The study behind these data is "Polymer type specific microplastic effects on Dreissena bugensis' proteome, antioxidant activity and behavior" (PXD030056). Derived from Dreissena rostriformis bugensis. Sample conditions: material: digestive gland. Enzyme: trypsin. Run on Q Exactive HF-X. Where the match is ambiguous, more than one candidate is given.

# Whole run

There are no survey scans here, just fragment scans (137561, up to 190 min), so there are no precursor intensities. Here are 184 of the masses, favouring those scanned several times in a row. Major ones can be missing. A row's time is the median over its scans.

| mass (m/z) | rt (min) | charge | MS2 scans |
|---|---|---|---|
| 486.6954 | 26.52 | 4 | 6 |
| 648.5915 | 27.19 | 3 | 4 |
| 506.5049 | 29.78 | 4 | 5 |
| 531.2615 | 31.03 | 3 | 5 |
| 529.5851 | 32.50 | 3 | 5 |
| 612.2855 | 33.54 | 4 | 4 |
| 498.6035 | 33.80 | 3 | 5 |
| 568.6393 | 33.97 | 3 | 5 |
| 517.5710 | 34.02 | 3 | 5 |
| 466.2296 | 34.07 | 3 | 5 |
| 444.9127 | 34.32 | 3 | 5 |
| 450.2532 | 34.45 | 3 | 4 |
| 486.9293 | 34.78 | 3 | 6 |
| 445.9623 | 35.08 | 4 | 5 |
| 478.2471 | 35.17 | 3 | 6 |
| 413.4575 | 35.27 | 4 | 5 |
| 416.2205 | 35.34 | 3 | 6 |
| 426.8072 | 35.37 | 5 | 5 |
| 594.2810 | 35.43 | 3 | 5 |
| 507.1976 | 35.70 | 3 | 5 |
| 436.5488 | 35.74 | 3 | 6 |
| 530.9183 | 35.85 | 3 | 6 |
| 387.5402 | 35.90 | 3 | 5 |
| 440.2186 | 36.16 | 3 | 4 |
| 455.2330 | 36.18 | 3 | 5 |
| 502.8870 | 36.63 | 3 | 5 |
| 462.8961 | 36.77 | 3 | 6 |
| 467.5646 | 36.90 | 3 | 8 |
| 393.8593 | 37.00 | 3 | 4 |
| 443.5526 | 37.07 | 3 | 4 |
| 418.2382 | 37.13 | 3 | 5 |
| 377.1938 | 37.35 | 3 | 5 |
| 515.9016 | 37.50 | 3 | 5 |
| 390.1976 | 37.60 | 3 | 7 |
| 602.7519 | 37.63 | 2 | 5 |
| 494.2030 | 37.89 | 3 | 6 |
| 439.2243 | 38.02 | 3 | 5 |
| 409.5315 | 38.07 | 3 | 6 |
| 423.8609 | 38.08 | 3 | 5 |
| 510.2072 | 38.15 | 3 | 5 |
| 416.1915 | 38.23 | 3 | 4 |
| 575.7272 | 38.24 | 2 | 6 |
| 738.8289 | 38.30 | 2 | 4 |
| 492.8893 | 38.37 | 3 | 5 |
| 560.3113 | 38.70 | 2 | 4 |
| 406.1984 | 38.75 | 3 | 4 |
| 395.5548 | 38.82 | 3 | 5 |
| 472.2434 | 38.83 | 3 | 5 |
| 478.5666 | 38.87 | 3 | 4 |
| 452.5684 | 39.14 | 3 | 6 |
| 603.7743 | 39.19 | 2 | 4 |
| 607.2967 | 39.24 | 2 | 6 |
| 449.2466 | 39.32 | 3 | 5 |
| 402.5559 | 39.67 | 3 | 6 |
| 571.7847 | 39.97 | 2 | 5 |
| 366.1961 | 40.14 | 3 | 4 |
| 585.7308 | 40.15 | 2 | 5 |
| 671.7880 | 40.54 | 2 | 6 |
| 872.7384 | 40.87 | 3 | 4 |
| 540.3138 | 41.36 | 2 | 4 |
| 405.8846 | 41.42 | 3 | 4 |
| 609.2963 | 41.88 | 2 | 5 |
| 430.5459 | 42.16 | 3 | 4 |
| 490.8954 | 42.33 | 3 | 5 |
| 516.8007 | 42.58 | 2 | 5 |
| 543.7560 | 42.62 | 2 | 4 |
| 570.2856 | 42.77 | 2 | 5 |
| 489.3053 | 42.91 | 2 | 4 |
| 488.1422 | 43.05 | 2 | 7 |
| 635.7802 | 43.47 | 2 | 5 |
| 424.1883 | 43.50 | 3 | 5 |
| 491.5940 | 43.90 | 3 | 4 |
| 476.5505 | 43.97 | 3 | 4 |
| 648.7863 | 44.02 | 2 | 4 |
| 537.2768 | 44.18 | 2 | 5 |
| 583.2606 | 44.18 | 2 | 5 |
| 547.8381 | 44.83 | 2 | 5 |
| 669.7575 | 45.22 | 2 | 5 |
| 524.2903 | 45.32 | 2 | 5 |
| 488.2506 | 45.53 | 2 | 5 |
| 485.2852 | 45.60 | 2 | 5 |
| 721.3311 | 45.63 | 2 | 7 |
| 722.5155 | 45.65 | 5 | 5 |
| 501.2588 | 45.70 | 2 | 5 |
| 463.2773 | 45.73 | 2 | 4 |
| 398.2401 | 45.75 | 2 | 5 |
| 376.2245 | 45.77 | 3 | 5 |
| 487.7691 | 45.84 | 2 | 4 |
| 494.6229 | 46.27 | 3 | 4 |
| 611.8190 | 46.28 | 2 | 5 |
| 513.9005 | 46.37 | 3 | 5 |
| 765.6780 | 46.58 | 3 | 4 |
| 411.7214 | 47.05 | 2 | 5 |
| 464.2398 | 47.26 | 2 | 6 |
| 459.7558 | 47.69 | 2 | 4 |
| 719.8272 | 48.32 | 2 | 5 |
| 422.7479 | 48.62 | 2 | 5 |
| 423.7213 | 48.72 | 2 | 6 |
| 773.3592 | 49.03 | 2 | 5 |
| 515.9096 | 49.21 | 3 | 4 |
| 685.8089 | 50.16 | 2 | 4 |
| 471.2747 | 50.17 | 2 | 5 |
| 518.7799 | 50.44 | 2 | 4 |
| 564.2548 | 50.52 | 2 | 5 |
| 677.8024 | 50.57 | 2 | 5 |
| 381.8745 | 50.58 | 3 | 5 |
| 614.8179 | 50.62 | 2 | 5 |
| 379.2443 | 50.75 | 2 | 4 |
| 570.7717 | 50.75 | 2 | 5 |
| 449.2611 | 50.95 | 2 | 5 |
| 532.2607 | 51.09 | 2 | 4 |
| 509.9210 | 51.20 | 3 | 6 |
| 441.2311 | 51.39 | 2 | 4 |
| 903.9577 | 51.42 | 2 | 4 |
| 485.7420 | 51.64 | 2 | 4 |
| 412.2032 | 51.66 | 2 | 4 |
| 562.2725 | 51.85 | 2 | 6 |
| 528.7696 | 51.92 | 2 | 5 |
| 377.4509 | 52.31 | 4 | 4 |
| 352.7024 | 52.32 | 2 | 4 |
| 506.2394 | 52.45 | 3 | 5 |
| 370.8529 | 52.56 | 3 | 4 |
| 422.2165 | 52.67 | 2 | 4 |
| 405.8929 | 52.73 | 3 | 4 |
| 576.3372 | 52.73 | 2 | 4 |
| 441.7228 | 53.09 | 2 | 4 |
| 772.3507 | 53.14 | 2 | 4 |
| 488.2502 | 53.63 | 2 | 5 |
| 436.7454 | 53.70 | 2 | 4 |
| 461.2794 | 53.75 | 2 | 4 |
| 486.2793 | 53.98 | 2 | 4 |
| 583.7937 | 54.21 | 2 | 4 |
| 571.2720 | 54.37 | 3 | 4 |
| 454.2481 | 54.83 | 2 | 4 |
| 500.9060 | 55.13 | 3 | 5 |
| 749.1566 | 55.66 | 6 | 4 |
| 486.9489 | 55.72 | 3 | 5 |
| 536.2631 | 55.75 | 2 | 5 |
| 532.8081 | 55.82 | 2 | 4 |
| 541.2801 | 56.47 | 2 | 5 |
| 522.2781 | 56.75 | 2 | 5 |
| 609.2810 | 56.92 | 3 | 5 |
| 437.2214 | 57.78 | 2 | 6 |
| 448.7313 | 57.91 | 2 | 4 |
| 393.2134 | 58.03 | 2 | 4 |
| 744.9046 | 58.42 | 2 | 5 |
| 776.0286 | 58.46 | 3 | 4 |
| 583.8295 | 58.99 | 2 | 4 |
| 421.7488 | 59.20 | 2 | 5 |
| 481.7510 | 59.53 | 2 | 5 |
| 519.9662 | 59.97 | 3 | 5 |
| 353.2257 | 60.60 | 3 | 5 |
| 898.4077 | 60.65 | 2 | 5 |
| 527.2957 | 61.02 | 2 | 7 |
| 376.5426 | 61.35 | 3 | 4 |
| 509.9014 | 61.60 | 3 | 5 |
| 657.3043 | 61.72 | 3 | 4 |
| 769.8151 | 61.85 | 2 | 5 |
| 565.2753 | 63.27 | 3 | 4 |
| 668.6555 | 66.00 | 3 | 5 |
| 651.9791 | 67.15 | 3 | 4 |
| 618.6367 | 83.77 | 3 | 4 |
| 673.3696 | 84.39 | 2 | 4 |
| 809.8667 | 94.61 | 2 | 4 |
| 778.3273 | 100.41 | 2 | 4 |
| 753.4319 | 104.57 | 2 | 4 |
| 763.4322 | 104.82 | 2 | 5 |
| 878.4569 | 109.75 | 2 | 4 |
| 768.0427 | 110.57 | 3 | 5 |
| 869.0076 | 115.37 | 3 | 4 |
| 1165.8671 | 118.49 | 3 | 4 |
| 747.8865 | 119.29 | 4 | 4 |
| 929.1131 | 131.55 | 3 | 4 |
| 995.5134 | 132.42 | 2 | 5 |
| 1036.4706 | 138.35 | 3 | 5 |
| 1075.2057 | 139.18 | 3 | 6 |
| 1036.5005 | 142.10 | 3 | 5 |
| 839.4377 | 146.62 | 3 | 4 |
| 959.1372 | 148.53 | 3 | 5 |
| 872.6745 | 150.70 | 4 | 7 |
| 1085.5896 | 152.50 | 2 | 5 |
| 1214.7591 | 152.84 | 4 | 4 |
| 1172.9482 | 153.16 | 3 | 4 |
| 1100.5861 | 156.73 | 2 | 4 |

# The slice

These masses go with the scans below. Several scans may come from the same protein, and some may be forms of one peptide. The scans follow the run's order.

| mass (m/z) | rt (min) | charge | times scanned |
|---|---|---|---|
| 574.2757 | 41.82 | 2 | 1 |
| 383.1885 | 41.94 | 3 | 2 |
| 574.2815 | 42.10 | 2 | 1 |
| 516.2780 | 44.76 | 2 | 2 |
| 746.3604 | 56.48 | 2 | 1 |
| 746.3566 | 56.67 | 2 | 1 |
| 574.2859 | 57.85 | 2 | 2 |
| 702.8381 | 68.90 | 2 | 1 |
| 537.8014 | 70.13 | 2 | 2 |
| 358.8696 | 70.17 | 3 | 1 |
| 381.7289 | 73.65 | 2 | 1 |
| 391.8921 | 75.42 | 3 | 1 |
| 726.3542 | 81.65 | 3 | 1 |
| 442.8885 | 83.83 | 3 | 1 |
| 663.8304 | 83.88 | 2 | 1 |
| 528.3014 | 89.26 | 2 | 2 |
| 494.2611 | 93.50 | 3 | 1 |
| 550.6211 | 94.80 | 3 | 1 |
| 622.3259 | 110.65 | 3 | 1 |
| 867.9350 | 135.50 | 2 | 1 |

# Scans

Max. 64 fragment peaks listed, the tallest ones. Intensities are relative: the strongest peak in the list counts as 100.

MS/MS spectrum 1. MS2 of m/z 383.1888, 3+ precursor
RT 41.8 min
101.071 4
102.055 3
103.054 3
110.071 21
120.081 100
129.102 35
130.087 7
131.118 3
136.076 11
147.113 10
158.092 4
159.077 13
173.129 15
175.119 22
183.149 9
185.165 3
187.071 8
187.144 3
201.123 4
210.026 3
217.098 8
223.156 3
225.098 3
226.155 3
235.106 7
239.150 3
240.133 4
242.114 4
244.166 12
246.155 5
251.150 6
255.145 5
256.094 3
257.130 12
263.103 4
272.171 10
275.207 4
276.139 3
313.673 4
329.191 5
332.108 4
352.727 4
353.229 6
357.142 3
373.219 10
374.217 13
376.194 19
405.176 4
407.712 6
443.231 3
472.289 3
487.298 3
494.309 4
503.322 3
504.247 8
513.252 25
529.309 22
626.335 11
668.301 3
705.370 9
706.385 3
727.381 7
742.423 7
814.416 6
Suggested sequence: FDASTLHSNR 99%
Peaks accounted for:
  175.119 y1+ +R
  376.194 y3+ +SN
  513.252 y4+ +H
  257.130 y4++
  626.335 y5+ +L
  313.673 y5++
  727.381 y6+ +T
  814.416 y7+ +S
  407.712 y7++
  443.231 y8++ +A
  263.103 b2+ +FD
  158.092 y1-NH3+
  235.106 a2+
  159.077 internal-AS
  187.071 internal-DA
  223.156 internal-LH-CO
  225.098 internal-HS
  251.150 internal-LH
  110.071 immonium H
  120.081 immonium F

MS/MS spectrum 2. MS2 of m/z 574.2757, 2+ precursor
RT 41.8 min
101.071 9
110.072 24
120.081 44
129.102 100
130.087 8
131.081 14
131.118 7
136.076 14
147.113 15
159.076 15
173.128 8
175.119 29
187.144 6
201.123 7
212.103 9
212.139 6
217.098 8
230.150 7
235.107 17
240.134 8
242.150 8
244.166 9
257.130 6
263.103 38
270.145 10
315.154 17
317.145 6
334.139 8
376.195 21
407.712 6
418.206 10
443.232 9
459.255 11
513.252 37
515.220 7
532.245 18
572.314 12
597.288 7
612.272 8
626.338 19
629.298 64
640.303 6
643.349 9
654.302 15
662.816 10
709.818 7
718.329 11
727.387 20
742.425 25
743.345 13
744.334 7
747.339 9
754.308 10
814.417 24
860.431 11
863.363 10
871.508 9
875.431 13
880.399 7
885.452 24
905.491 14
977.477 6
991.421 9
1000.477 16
Same neutral mass as scan 1, in a different charge state and at about the same time. The peaks in common include that scan's y1+, y3+, y4+, y5+, y6+, y7+, y7++ and y8++.
Suggested sequence: FDASTLHSNR 99%
Peaks accounted for:
  175.119 y1+ +R
  376.195 y3+ +SN
  513.252 y4+ +H
  626.338 y5+ +L
  727.387 y6+ +T
  814.417 y7+ +S
  407.712 y7++
  885.452 y8+ +A
  443.232 y8++
  1000.477 y9+ +D
  263.103 b2+ +FD
  334.139 b3+ +A
  235.107 a2+
  110.072 immonium H
  120.081 immonium F

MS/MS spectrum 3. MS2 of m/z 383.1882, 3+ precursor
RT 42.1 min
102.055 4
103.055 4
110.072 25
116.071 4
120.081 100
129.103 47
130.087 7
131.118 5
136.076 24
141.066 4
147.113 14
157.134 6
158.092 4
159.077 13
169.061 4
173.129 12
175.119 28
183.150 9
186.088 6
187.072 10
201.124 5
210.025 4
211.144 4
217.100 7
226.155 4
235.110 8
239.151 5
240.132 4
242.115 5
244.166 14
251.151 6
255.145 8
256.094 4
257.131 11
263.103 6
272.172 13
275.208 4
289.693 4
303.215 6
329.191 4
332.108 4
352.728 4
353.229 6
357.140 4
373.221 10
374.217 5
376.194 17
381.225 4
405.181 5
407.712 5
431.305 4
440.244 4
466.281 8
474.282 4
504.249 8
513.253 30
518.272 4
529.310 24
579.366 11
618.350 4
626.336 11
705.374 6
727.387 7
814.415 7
The same precursor as scan 1 and at about the same time. Shared peaks include scan 1's y1+, y3+, y4+, y4++, y5+, y6+, y7+ and y7++.
Suggested sequence: FDASTLHSNR 99%
Peaks accounted for:
  175.119 y1+ +R
  376.194 y3+ +SN
  513.253 y4+ +H
  257.131 y4++
  626.336 y5+ +L
  727.387 y6+ +T
  814.415 y7+ +S
  407.712 y7++
  263.103 b2+ +FD
  158.092 y1-NH3+
  235.110 a2+
  110.072 immonium H
  120.081 immonium F

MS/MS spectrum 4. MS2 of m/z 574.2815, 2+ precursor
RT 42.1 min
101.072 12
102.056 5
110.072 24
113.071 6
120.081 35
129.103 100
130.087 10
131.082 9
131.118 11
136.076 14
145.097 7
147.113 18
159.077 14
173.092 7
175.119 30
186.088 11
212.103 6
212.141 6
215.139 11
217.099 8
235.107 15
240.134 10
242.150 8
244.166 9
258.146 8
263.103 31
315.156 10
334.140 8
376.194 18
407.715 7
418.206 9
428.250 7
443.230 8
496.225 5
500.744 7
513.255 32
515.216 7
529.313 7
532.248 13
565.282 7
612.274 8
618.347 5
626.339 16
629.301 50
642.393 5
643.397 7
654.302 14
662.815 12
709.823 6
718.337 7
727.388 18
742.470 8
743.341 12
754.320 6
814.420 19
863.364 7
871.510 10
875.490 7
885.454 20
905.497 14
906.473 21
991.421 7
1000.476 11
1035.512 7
The same neutral mass as scan 1, at another charge and at about the same time. Shared peaks include that scan's y1+, y3+, y4+, y5+, y6+, y7+, y7++ and y8++.
Suggested sequence: FDASTLHSNR 90%
Peaks accounted for:
  175.119 y1+ +R
  376.194 y3+ +SN
  513.255 y4+ +H
  626.339 y5+ +L
  727.388 y6+ +T
  814.420 y7+ +S
  407.715 y7++
  885.454 y8+ +A
  443.230 y8++
  1000.476 y9+ +D
  500.744 y9++
  263.103 b2+ +FD
  334.140 b3+ +A
  496.225 y4-NH3+
  235.107 a2+
  110.072 immonium H
  120.081 immonium F

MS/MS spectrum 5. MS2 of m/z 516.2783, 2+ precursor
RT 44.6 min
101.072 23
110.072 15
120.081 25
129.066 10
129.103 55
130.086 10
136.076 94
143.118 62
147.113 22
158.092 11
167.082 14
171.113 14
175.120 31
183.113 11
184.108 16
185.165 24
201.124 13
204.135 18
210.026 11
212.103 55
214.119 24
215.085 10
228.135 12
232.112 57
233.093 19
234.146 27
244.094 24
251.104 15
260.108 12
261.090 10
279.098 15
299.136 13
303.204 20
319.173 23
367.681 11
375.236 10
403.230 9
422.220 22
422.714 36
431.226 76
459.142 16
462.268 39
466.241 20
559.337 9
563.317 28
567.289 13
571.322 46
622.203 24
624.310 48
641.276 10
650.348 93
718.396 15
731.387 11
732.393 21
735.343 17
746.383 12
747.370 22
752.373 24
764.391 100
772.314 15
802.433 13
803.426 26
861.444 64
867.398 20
Suggested sequence: GLPNSTSVTR 99%
Peaks accounted for:
  175.120 y1+ +R
  375.236 y3+ +VT
  462.268 y4+ +S
  563.317 y5+ +T
  650.348 y6+ +S
  764.391 y7+ +N
  861.444 y8+ +P
  431.226 y8++
  171.113 b2+ +GL
  158.092 y1-NH3+
  746.383 y7-H2O+
  747.370 y7-NH3+
  422.220 y8-H2O++
  422.714 y8-NH3++
  143.118 a2+
  299.136 internal-PNS

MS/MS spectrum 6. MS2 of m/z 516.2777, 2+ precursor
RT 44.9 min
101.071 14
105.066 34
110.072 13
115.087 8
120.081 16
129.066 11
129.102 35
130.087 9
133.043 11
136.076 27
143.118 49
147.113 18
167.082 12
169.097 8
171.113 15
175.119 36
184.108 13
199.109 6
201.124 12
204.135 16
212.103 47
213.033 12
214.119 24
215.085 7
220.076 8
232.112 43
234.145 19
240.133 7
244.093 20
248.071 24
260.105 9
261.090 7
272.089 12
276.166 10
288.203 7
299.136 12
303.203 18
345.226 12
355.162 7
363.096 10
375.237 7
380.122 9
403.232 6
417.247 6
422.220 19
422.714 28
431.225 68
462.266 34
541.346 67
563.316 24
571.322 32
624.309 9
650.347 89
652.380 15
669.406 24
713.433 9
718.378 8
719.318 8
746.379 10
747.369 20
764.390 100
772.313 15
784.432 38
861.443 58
The same precursor as scan 5 and at about the same time. Shared peaks include that scan's y1+, y3+, y4+, y5+, y6+, y7+, y8+ and y8++.
Suggested sequence: GLPNSTSVTR 99%
Peaks accounted for:
  175.119 y1+ +R
  276.166 y2+ +T
  375.237 y3+ +V
  462.266 y4+ +S
  563.316 y5+ +T
  650.347 y6+ +S
  764.390 y7+ +N
  861.443 y8+ +P
  431.225 y8++
  171.113 b2+ +GL
  746.379 y7-H2O+
  747.369 y7-NH3+
  422.220 y8-H2O++
  422.714 y8-NH3++
  143.118 a2+
  184.108 internal-PN-CO
  201.124 internal-VT
  212.103 internal-PN
  299.136 internal-PNS

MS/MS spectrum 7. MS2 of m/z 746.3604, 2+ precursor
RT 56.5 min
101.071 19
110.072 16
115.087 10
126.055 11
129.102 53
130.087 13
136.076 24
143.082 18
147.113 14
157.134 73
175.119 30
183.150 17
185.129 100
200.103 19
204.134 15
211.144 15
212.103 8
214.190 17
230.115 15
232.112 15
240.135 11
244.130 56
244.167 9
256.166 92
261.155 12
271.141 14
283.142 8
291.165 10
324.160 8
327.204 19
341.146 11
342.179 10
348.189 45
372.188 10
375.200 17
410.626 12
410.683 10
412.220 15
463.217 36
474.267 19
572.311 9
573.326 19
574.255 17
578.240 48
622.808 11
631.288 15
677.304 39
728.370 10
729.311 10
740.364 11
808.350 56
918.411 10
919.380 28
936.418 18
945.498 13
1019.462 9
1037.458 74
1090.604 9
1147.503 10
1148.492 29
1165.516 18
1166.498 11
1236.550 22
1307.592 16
Suggested sequence: ALAAQTQMVDDGSGK 99%
Peaks accounted for:
  147.113 y1+ +K
  204.134 y2+ +G
  291.165 y3+ +S
  348.189 y4+ +G
  463.217 y5+ +D
  578.240 y6+ +D
  677.304 y7+ +V
  808.350 y8+ +M
  936.418 y9+ +Q
  1037.458 y10+ +T
  1165.516 y11+ +Q
  1236.550 y12+ +A
  1307.592 y13+ +A
  185.129 b2+ +AL
  256.166 b3+ +A
  327.204 b4+ +A
  129.102 y1-H2O+
  130.087 y1-NH3+
  918.411 y9-H2O+
  919.380 y9-NH3+
  1147.503 y11-H2O+
  1148.492 y11-NH3+
  574.255 y11-H2O++
  157.134 a2+
  115.087 internal-AA-CO
  143.082 internal-AA
  200.103 internal-AQ
  212.103 internal-QT-H2O
  230.115 internal-QT
  271.141 internal-AAQ
  372.188 internal-AAQT
  101.071 immonium Q

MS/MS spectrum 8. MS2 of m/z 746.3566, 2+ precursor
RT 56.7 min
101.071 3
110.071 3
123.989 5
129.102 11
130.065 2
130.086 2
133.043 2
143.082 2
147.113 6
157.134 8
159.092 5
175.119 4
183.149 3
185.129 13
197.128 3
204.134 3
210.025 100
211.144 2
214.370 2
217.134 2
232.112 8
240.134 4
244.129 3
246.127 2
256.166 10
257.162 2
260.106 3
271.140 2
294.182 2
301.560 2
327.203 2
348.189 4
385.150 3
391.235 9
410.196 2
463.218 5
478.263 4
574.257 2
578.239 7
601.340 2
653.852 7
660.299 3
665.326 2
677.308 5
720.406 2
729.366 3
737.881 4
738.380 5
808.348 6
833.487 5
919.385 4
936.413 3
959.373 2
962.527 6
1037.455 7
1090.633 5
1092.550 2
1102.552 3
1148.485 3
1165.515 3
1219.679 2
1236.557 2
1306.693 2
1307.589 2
The same precursor as scan 7 and at about the same time. The peaks in common include that scan's y6+, y7+, y8+, y9+, y10+, y11+, y12+ and y13+.
Suggested sequence: ALAAQTQMVDDGSGK 99%
Peaks accounted for:
  147.113 y1+ +K
  204.134 y2+ +G
  348.189 y4+ +GS
  463.218 y5+ +D
  578.239 y6+ +D
  677.308 y7+ +V
  808.348 y8+ +M
  936.413 y9+ +Q
  1037.455 y10+ +T
  1165.515 y11+ +Q
  1236.557 y12+ +A
  1307.589 y13+ +A
  185.129 b2+ +AL
  256.166 b3+ +A
  327.203 b4+ +A
  129.102 y1-H2O+
  130.086 y1-NH3+
  919.385 y9-NH3+
  1148.485 y11-NH3+
  574.257 y11-H2O++
  157.134 a2+
  271.140 internal-AAQ
  101.071 immonium Q

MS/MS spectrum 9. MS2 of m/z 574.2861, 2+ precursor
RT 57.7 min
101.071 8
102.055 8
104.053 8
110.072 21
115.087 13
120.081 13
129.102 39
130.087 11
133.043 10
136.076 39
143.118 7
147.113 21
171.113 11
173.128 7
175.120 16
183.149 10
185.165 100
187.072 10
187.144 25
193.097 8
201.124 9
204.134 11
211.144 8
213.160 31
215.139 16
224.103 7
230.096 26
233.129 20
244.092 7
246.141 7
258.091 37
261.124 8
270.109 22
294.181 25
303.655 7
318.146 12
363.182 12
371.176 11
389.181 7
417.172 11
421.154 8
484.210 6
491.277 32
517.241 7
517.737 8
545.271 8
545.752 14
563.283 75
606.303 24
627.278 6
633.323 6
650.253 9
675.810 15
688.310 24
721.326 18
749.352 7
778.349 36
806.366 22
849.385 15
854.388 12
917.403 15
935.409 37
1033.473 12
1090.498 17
Suggested sequence: VIEGGEPGDFK 99%
Peaks accounted for:
  147.113 y1+ +K
  294.181 y2+ +F
  563.283 y5+ +PGD
  749.352 y7+ +GE
  806.366 y8+ +G
  935.409 y9+ +E
  213.160 b2+ +VI
  854.388 b9+
  129.102 y1-H2O+
  130.087 y1-NH3+
  545.271 y5-H2O+
  917.403 y9-H2O+
  185.165 a2+
  244.092 internal-EGG
  270.109 internal-PGD
  102.055 immonium E
  120.081 immonium F
Further peaks fit a co-eluting peptide: IPC[Carbamidomethyl]PYGPSAGDDGMRK/3 at m/z 574.26, with b2+ 211.144, b3+ 371.176, y4+ 491.277, y5+ 606.303, b6+ 688.310, y6+ 721.326, y7+ 778.349, y8+ 849.385, y10+ 1033.473, y11+ 1090.498

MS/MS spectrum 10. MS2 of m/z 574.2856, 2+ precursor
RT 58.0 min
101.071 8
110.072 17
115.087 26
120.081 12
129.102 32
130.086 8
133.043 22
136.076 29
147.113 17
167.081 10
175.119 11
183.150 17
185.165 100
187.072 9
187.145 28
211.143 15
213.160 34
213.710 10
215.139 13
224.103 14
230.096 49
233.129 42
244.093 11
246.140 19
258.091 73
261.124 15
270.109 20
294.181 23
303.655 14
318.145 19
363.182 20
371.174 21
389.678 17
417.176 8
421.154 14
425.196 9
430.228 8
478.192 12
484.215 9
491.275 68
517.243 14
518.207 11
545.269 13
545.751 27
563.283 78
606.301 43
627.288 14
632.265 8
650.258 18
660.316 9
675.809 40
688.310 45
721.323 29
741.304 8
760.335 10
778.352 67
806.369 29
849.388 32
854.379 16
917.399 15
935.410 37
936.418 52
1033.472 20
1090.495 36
The same precursor as scan 9 and at about the same time. Shared peaks include that scan's b2+, y1+, y2+, y5+, y8+ and y9+.
Suggested sequence: VIEGGEPGDFK 99%
Peaks accounted for:
  147.113 y1+ +K
  294.181 y2+ +F
  563.283 y5+ +PGD
  806.369 y8+ +GGE
  935.410 y9+ +E
  213.160 b2+ +VI
  129.102 y1-H2O+
  130.086 y1-NH3+
  545.269 y5-H2O+
  917.399 y9-H2O+
  185.165 a2+
  244.093 internal-EGG
  270.109 internal-PGD
  417.176 internal-PGDF
  120.081 immonium F
Further peaks fit a co-eluting peptide: IPC[Carbamidomethyl]PYGPSAGDDGMRK/3 at m/z 574.26, with b2+ 211.143, b3+ 371.174, y4+ 491.275, y5+ 606.301, b6+ 688.310, y7+ 778.352, y8+ 849.388, y9+ 936.418, y10+ 1033.472, y11+ 1090.495

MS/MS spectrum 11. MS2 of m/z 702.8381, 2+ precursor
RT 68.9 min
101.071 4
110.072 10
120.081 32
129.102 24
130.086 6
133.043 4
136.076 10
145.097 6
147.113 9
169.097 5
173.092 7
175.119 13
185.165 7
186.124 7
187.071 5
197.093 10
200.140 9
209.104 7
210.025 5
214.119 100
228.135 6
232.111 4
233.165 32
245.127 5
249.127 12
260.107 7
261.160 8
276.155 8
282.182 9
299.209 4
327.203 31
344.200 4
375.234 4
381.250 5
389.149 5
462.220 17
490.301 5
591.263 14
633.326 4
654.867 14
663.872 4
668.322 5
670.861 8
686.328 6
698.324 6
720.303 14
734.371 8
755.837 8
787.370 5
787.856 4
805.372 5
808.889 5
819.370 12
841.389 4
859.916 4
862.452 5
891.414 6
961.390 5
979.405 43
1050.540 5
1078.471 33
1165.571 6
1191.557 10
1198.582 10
Suggested sequence: VNIVC[Carbamidomethyl]VEEGEEK 99%
Peaks accounted for:
  147.113 y1+ +K
  276.155 y2+ +E
  462.220 y4+ +GE
  591.263 y5+ +E
  720.303 y6+ +E
  819.370 y7+ +V
  979.405 y8+ +C[Carbamidomethyl]
  1078.471 y9+ +V
  1191.557 y10+ +I
  214.119 b2+ +VN
  327.203 b3+ +I
  129.102 y1-H2O+
  130.086 y1-NH3+
  961.390 y8-H2O+
  197.093 b2-NH3+
  186.124 a2+
  299.209 a3+
  187.071 internal-EG
  200.140 internal-NI-CO
  228.135 internal-NI
  232.111 internal-VC[Carbamidomethyl]-CO
  260.107 internal-VC[Carbamidomethyl]
  389.149 internal-C[Carbamidomethyl]VE
  133.043 immonium C(cam)

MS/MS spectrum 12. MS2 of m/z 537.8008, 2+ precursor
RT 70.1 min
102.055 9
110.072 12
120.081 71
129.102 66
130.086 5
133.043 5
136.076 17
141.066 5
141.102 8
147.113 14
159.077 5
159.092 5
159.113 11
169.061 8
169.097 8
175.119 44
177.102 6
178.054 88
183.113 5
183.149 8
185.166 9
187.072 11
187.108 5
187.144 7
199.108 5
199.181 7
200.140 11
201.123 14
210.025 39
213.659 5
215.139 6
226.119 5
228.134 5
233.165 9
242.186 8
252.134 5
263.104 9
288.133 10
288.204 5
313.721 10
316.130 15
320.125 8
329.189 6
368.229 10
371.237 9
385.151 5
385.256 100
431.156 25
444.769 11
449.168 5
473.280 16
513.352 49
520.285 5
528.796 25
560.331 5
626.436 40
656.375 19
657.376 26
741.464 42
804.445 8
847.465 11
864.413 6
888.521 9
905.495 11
Suggested sequence: EGFDLKPIR 99%
Peaks accounted for:
  175.119 y1+ +R
  288.204 y2+ +I
  385.256 y3+ +P
  513.352 y4+ +K
  626.436 y5+ +L
  313.721 y5++
  741.464 y6+ +D
  371.237 y6++
  444.769 y7++ +F
  473.280 y8++ +G
  187.072 b2+ +EG
  449.168 b4+ +FD
  368.229 y3-NH3+
  169.061 b2-H2O+
  316.130 b3-H2O+
  431.156 b4-H2O+
  102.055 a1+
  159.077 a2+
  528.796 parent-H2O++
  242.186 internal-LK
  263.104 internal-FD
  320.125 internal-GFD
  120.081 immonium F

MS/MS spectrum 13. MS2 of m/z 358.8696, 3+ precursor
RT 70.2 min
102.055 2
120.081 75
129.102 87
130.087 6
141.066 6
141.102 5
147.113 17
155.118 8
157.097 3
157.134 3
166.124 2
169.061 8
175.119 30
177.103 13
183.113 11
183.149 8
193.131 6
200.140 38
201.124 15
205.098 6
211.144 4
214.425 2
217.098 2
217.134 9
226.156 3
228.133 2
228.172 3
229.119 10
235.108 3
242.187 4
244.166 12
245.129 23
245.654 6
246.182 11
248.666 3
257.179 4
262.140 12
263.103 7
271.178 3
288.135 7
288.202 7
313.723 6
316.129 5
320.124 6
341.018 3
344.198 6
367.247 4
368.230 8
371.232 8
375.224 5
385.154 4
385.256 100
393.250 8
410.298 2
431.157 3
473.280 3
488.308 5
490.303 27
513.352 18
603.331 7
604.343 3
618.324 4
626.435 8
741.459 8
Same neutral mass as scan 12, in a different charge state and at about the same time. The peaks in common include that scan's y2+, y3+, y4+, y5+, y5++, y6+, y6++ and y8++.
Suggested sequence: EGFDLKPIR 99%
Peaks accounted for:
  175.119 y1+ +R
  288.202 y2+ +I
  385.256 y3+ +P
  193.131 y3++
  513.352 y4+ +K
  257.179 y4++
  626.435 y5+ +L
  313.723 y5++
  741.459 y6+ +D
  371.232 y6++
  473.280 y8++ +GF
  271.178 y2-NH3+
  367.247 y3-H2O+
  368.230 y3-NH3+
  248.666 y4-NH3++
  169.061 b2-H2O+
  316.129 b3-H2O+
  431.157 b4-H2O+
  102.055 a1+
  177.103 internal-GF-CO
  183.149 internal-PI-CO
  201.124 internal-DL-CO
  205.098 internal-GF
  211.144 internal-PI
  226.156 internal-KP
  229.119 internal-DL
  235.108 internal-FD-CO
  242.187 internal-LK
  263.103 internal-FD
  320.124 internal-GFD
  120.081 immonium F

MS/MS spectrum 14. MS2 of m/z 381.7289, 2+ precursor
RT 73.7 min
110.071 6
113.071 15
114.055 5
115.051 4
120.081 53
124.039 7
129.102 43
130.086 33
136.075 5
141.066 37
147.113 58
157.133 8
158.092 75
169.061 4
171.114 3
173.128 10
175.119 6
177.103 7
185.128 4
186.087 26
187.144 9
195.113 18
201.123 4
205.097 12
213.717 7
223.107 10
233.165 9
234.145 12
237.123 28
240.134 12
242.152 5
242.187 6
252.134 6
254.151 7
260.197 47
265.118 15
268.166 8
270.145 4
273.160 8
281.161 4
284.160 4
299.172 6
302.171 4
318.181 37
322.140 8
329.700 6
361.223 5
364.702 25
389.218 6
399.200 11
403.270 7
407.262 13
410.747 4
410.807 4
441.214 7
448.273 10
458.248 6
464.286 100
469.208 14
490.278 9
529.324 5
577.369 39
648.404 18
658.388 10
Suggested sequence: NALGFIK 99%
Peaks accounted for:
  147.113 y1+ +K
  260.197 y2+ +I
  407.262 y3+ +F
  464.286 y4+ +G
  577.369 y5+ +L
  648.404 y6+ +A
  186.087 b2+ +NA
  299.172 b3+ +L
  129.102 y1-H2O+
  130.086 y1-NH3+
  242.187 y2-H2O+
  169.061 b2-NH3+
  281.161 b3-H2O+
  158.092 a2+
  157.133 internal-AL-CO
  171.114 internal-LG
  177.103 internal-GF-CO
  185.128 internal-AL
  205.097 internal-GF
  242.152 internal-ALG
  318.181 internal-LGF
  389.218 internal-ALGF
  120.081 immonium F

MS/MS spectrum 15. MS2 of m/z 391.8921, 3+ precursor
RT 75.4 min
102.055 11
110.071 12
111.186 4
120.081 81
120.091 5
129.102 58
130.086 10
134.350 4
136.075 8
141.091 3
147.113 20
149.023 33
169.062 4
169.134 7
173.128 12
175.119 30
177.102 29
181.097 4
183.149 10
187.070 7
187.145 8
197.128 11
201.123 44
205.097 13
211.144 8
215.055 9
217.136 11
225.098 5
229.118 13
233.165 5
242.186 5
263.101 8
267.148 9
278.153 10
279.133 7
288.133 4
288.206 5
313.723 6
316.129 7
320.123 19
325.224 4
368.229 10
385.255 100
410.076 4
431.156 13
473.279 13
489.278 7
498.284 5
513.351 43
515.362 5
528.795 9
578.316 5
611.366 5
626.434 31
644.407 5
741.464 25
Compared with scan 12, this peptide measures about 99.07 Da heavier. Shared peaks include scan 12's y1+, y2+, y3+, y4+, y5+, y5++, y6+ and y8++.
Suggested sequence: VEGFDLKPIR 99%
Peaks accounted for:
  175.119 y1+ +R
  288.206 y2+ +I
  385.255 y3+ +P
  513.351 y4+ +K
  626.434 y5+ +L
  313.723 y5++
  741.464 y6+ +D
  473.279 y8++ +GF
  229.118 b2+ +VE
  368.229 y3-NH3+
  528.795 y9-H2O++
  201.123 a2+
  169.062 internal-EG-H2O
  177.102 internal-GF-CO
  183.149 internal-PI-CO
  187.070 internal-EG
  205.097 internal-GF
  211.144 internal-PI
  242.186 internal-LK
  263.101 internal-FD
  320.123 internal-GFD
  102.055 immonium E
  120.081 immonium F

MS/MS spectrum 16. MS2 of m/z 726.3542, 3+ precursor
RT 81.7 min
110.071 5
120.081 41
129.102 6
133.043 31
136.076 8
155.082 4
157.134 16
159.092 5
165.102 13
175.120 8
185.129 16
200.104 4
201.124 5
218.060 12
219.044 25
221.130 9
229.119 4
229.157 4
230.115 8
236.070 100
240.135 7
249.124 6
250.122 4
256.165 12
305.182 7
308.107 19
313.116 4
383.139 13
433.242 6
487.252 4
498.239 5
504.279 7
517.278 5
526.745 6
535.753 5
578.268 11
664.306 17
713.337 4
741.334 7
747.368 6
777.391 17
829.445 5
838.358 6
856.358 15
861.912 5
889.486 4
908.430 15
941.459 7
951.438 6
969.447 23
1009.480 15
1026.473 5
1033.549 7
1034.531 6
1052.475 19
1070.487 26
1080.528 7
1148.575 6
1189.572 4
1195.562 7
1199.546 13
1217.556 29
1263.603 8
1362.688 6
Relative to scan 7, this peptide measures about 685.33 Da heavier. Recurring here: that scan's b2+ and b3+. Moved by the same mass: that scan's y2+ to 889.486 (y7+ here), y5+ to 1148.575 (y10+ here), y6+ to 1263.603 (y11+ here).
Suggested sequence: ALAAQTQMVDDGSGKTEIWR 90%
Peaks accounted for:
  175.120 y1+ +R
  889.486 y7+
  1033.549 y9+ +GS
  517.278 y9++
  1148.575 y10+ +D
  1263.603 y11+ +D
  747.368 y13++ +MV
  861.912 y15++ +TQ
  185.129 b2+ +AL
  256.165 b3+ +A
  157.134 a2+
  159.092 immonium W
Further peaks fit a co-eluting peptide: GPGQTHYDITFC[Carbamidomethyl]G/2 at m/z 726.81, with b2+ 155.082, y2+ 236.070, y3+ 383.139, b6+ 578.268, b7+ 741.334, b8+ 856.358, b9+ 969.447

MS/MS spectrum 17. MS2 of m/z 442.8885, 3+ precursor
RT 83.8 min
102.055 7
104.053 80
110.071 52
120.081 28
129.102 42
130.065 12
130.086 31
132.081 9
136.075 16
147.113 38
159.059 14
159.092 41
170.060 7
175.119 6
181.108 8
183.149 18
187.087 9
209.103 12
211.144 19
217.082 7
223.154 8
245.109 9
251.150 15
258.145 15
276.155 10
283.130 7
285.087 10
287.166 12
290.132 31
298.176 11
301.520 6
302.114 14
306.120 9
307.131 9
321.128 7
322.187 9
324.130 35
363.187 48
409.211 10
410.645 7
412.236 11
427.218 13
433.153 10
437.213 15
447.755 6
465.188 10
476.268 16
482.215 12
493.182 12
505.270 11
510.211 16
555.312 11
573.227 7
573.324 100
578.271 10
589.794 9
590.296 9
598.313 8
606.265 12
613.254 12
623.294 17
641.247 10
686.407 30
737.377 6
Suggested sequence: MWDAHLPLSEK 99%
Peaks accounted for:
  147.113 y1+ +K
  276.155 y2+ +E
  363.187 y3+ +S
  476.268 y4+ +L
  573.324 y5+ +P
  287.166 y5++
  686.407 y6+ +L
  412.236 y7++ +H
  447.755 y8++ +A
  505.270 y9++ +D
  598.313 y10++ +W
  433.153 b3+ +MWD
  641.247 b5+ +AH
  321.128 b5++
  129.102 y1-H2O+
  130.086 y1-NH3+
  258.145 y2-H2O+
  555.312 y5-H2O+
  589.794 y10-NH3++
  290.132 a2+
  613.254 a5+
  437.213 parent-NH3+++
  181.108 internal-AH-CO
  183.149 internal-LP-CO
  209.103 internal-AH
  211.144 internal-LP
  217.082 internal-SE
  223.154 internal-HL-CO
  251.150 internal-HL
  298.176 internal-PLS
  302.114 internal-WD
  322.187 internal-AHL
  324.130 internal-DAH
  427.218 internal-PLSE
  510.211 internal-WDAH
  102.055 immonium E
  104.053 immonium M
  110.071 immonium H
  159.092 immonium W
  590.296 y10-NH3++ isotope

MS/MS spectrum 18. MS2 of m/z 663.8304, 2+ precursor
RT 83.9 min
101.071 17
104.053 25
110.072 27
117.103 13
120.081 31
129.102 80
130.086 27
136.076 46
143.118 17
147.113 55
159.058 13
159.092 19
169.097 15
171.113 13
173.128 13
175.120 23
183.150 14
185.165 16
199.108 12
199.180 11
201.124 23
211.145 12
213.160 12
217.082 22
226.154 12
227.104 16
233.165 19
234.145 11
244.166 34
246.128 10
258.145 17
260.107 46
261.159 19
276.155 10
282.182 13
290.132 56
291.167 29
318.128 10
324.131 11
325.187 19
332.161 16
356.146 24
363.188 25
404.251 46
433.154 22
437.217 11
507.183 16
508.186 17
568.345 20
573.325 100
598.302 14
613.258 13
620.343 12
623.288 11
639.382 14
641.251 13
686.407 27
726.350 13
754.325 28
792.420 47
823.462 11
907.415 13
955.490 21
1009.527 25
Same neutral mass as scan 17, at another charge and at about the same time. Shared peaks include that scan's b3+, b5+, y1+, y2+, y3+, y5+, y6+ and y10++.
Suggested sequence: MWDAHLPLSEK 99%
Peaks accounted for:
  147.113 y1+ +K
  276.155 y2+ +E
  363.188 y3+ +S
  573.325 y5+ +PL
  686.407 y6+ +L
  823.462 y7+ +H
  1009.527 y9+ +DA
  598.302 y10++ +W
  318.128 b2+ +MW
  433.154 b3+ +D
  641.251 b5+ +AH
  754.325 b6+ +L
  129.102 y1-H2O+
  130.086 y1-NH3+
  258.145 y2-H2O+
  290.132 a2+
  613.258 a5+
  324.131 internal-DAH
  437.217 internal-DAHL
  104.053 immonium M
  110.072 immonium H
  159.092 immonium W

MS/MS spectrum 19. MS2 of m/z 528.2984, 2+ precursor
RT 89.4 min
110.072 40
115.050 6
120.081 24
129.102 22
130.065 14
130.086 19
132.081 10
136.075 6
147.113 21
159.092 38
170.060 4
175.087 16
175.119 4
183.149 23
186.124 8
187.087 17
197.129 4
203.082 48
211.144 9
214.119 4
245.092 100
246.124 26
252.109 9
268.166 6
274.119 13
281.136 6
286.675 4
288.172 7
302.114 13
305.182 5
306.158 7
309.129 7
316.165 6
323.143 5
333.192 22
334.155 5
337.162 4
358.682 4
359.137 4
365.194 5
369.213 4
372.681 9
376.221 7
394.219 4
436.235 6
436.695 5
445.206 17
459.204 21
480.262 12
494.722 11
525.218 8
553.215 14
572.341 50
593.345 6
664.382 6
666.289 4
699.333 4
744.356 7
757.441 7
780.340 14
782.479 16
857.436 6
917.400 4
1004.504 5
Suggested sequence: SWPIPVATGK 99%
Peaks accounted for:
  147.113 y1+ +K
  305.182 y3+ +TG
  376.221 y4+ +A
  572.341 y6+ +PV
  286.675 y6++
  782.479 y8+ +PI
  274.119 b2+ +SW
  129.102 y1-H2O+
  130.086 y1-NH3+
  186.124 y2-H2O+
  246.124 a2+
  268.166 internal-PVA
  369.213 internal-PVAT
  159.092 immonium W

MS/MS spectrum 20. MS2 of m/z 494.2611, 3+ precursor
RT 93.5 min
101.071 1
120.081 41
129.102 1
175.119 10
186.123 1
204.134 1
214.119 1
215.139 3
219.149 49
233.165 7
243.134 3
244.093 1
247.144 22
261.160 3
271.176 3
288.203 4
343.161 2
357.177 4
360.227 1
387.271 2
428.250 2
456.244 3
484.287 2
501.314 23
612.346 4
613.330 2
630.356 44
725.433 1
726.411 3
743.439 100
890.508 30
Suggested sequence: GALDSHIHFWLGK 60%; alternatively something unlisted 40%
Peaks accounted for:
  204.134 y2+ +GK
  357.177 b4+
  129.102 y1-H2O+
  186.123 y2-H2O+
  101.071 a2+
  120.081 immonium F

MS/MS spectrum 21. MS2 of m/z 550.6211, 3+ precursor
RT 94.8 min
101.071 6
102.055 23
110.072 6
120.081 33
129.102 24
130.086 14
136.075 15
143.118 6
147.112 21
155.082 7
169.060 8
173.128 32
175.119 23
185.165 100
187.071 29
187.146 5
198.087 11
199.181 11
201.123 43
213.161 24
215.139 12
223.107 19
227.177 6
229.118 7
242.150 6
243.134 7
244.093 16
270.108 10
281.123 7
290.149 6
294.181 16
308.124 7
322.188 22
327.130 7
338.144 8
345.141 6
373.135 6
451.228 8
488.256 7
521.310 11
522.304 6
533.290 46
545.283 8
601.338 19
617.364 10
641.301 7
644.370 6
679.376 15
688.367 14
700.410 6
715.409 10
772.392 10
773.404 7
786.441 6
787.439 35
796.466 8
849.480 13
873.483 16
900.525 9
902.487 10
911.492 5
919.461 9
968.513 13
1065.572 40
Relative to scan 9, the neutral mass is about 502.28 Da heavier. Shared peaks include that scan's b2+, y1+ and y2+. Moved by the same mass: that scan's y5+ to 1065.572 (y9+ here).
Suggested sequence: VIEGGEPGDFKNLFK 99%
Peaks accounted for:
  147.112 y1+ +K
  294.181 y2+ +F
  521.310 y4+ +NL
  796.466 y6+ +FK
  911.492 y7+ +D
  968.513 y8+ +G
  1065.572 y9+ +P
  533.290 y9++
  213.161 b2+ +VI
  129.102 y1-H2O+
  130.086 y1-NH3+
  185.165 a2+
  244.093 internal-EGG
  270.108 internal-PGD
  373.135 internal-EGGE
  102.055 immonium E
  120.081 immonium F
Further peaks fit a co-eluting peptide: SLISVLQQGR/2 at m/z 550.83, with y1+ 175.119, b2+ 201.123, y4+ 488.256, y5+ 601.338, y6+ 700.410, y7+ 787.439, y8+ 900.525

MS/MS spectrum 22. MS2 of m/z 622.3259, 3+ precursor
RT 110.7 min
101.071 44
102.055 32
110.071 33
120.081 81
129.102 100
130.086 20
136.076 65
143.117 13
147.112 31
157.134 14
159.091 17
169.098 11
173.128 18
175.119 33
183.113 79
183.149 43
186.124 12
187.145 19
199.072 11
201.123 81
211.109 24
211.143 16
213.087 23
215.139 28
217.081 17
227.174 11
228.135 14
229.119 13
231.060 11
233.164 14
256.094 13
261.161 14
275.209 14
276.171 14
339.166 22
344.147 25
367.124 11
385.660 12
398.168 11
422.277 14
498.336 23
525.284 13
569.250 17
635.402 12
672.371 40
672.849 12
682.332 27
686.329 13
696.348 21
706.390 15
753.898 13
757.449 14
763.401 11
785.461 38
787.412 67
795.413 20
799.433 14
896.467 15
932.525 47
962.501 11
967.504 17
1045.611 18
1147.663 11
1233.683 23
Suggested sequence: EVQGSESTLFLSYFKK selected as M+2 99%
Peaks accounted for:
  147.112 y1+ +K
  275.209 y2+ +K
  422.277 y3+ +F
  672.371 y5+ +SY
  785.461 y6+ +L
  932.525 y7+ +F
  1045.611 y8+ +L
  1233.683 y10+ +ST
  753.898 y13++ +GSE
  229.119 b2+ +EV
  129.102 y1-H2O+
  130.086 y1-NH3+
  211.109 b2-H2O+
  339.166 b3-H2O+
  102.055 a1+
  201.123 a2+
  101.071 immonium Q
  120.081 immonium F
  136.076 immonium Y

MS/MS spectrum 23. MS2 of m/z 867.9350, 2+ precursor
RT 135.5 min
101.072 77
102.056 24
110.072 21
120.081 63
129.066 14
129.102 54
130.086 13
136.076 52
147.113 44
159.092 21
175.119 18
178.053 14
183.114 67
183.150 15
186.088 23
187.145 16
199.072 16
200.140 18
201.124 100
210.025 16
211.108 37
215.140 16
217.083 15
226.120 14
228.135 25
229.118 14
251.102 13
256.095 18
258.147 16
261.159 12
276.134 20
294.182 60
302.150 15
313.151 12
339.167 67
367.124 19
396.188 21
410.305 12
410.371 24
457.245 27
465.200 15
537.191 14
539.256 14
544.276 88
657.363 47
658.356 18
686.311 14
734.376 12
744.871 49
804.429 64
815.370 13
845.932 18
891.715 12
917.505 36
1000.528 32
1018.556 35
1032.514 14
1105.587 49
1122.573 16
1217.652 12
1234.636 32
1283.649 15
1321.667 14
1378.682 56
Suggested sequence: EVQGSESTLFLSYFK 99%
Peaks accounted for:
  147.113 y1+ +K
  294.182 y2+ +F
  457.245 y3+ +Y
  544.276 y4+ +S
  657.363 y5+ +L
  804.429 y6+ +F
  917.505 y7+ +L
  1018.556 y8+ +T
  1105.587 y9+ +S
  1234.636 y10+ +E
  1321.667 y11+ +S
  1378.682 y12+ +G
  229.118 b2+ +EV
  129.102 y1-H2O+
  130.086 y1-NH3+
  744.871 y13-H2O++
  211.108 b2-H2O+
  339.167 b3-H2O+
  396.188 b4-H2O+
  102.056 a1+
  201.124 a2+
  186.088 internal-QG
  187.145 internal-TL-CO
  199.072 internal-SE-H2O
  200.140 internal-VQ-CO
  215.140 internal-TL
  217.083 internal-SE
  228.135 internal-VQ
  251.102 internal-SY
  261.159 internal-LF
  101.072 immonium Q
  120.081 immonium F
  136.076 immonium Y

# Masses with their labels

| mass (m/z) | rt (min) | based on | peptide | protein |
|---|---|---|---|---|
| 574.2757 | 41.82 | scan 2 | FDASTLHSNR | HP domain-containing protein (A0A9D4IBQ5) |
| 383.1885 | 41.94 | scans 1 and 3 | FDASTLHSNR | HP domain-containing protein (A0A9D4IBQ5) |
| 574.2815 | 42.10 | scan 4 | FDASTLHSNR | HP domain-containing protein (A0A9D4IBQ5) |
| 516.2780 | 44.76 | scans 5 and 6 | GLPNSTSVTR | HP domain-containing protein (A0A9D4IBQ5) |
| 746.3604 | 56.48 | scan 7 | ALAAQTQMVDDGSGK | HP domain-containing protein (A0A9D4IBQ5) |
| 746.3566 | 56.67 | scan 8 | ALAAQTQMVDDGSGK | HP domain-containing protein (A0A9D4IBQ5) |
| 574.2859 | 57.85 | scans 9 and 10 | VIEGGEPGDFK | HP domain-containing protein (A0A9D4IBQ5) |
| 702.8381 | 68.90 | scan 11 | VNIVC[Carbamidomethyl]VEEGEEK | HP domain-containing protein (A0A9D4IBQ5) |
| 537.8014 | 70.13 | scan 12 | EGFDLKPIR | HP domain-containing protein (A0A9D4IBQ5) |
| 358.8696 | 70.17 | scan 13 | EGFDLKPIR | HP domain-containing protein (A0A9D4IBQ5) |
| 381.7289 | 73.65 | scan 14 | NALGFIK | HP domain-containing protein (A0A9D4IBQ5) |
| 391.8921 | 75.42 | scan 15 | VEGFDLKPIR | HP domain-containing protein (A0A9D4IBQ5) |
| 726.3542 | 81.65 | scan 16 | ALAAQTQMVDDGSGKTEIWR | HP domain-containing protein (A0A9D4IBQ5) |
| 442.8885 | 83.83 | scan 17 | MWDAHLPLSEK | HP domain-containing protein (A0A9D4IBQ5) |
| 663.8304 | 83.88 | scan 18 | MWDAHLPLSEK | HP domain-containing protein (A0A9D4IBQ5) |
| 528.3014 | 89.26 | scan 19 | SWPIPVATGK | HP domain-containing protein (A0A9D4IBQ5) |
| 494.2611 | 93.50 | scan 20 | GALDSHIHFWLGK (uncertain) | HP domain-containing protein (A0A9D4IBQ5), if the peptide is right |
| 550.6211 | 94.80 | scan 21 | VIEGGEPGDFKNLFK | HP domain-containing protein (A0A9D4IBQ5) |
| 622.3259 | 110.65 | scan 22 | EVQGSESTLFLSYFKK selected as M+2 | HP domain-containing protein (A0A9D4IBQ5) |
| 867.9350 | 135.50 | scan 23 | EVQGSESTLFLSYFK | HP domain-containing protein (A0A9D4IBQ5) |

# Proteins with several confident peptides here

- Scans 1, 2, 3, 4, 5, 6, 7, 8, 9, 10, 11, 12, 13, 14, 15, 16, 17, 18, 19, 21, 22 and 23: 14 peptides of HP domain-containing protein (DPMN_188841, A0A9D4IBQ5, Dreissena polymorpha). These scans cover residues 127-142, 231-242, 251-261, 344-350, 353-387 and 402-441 of its 848 residues. Scan 20 may belong here too.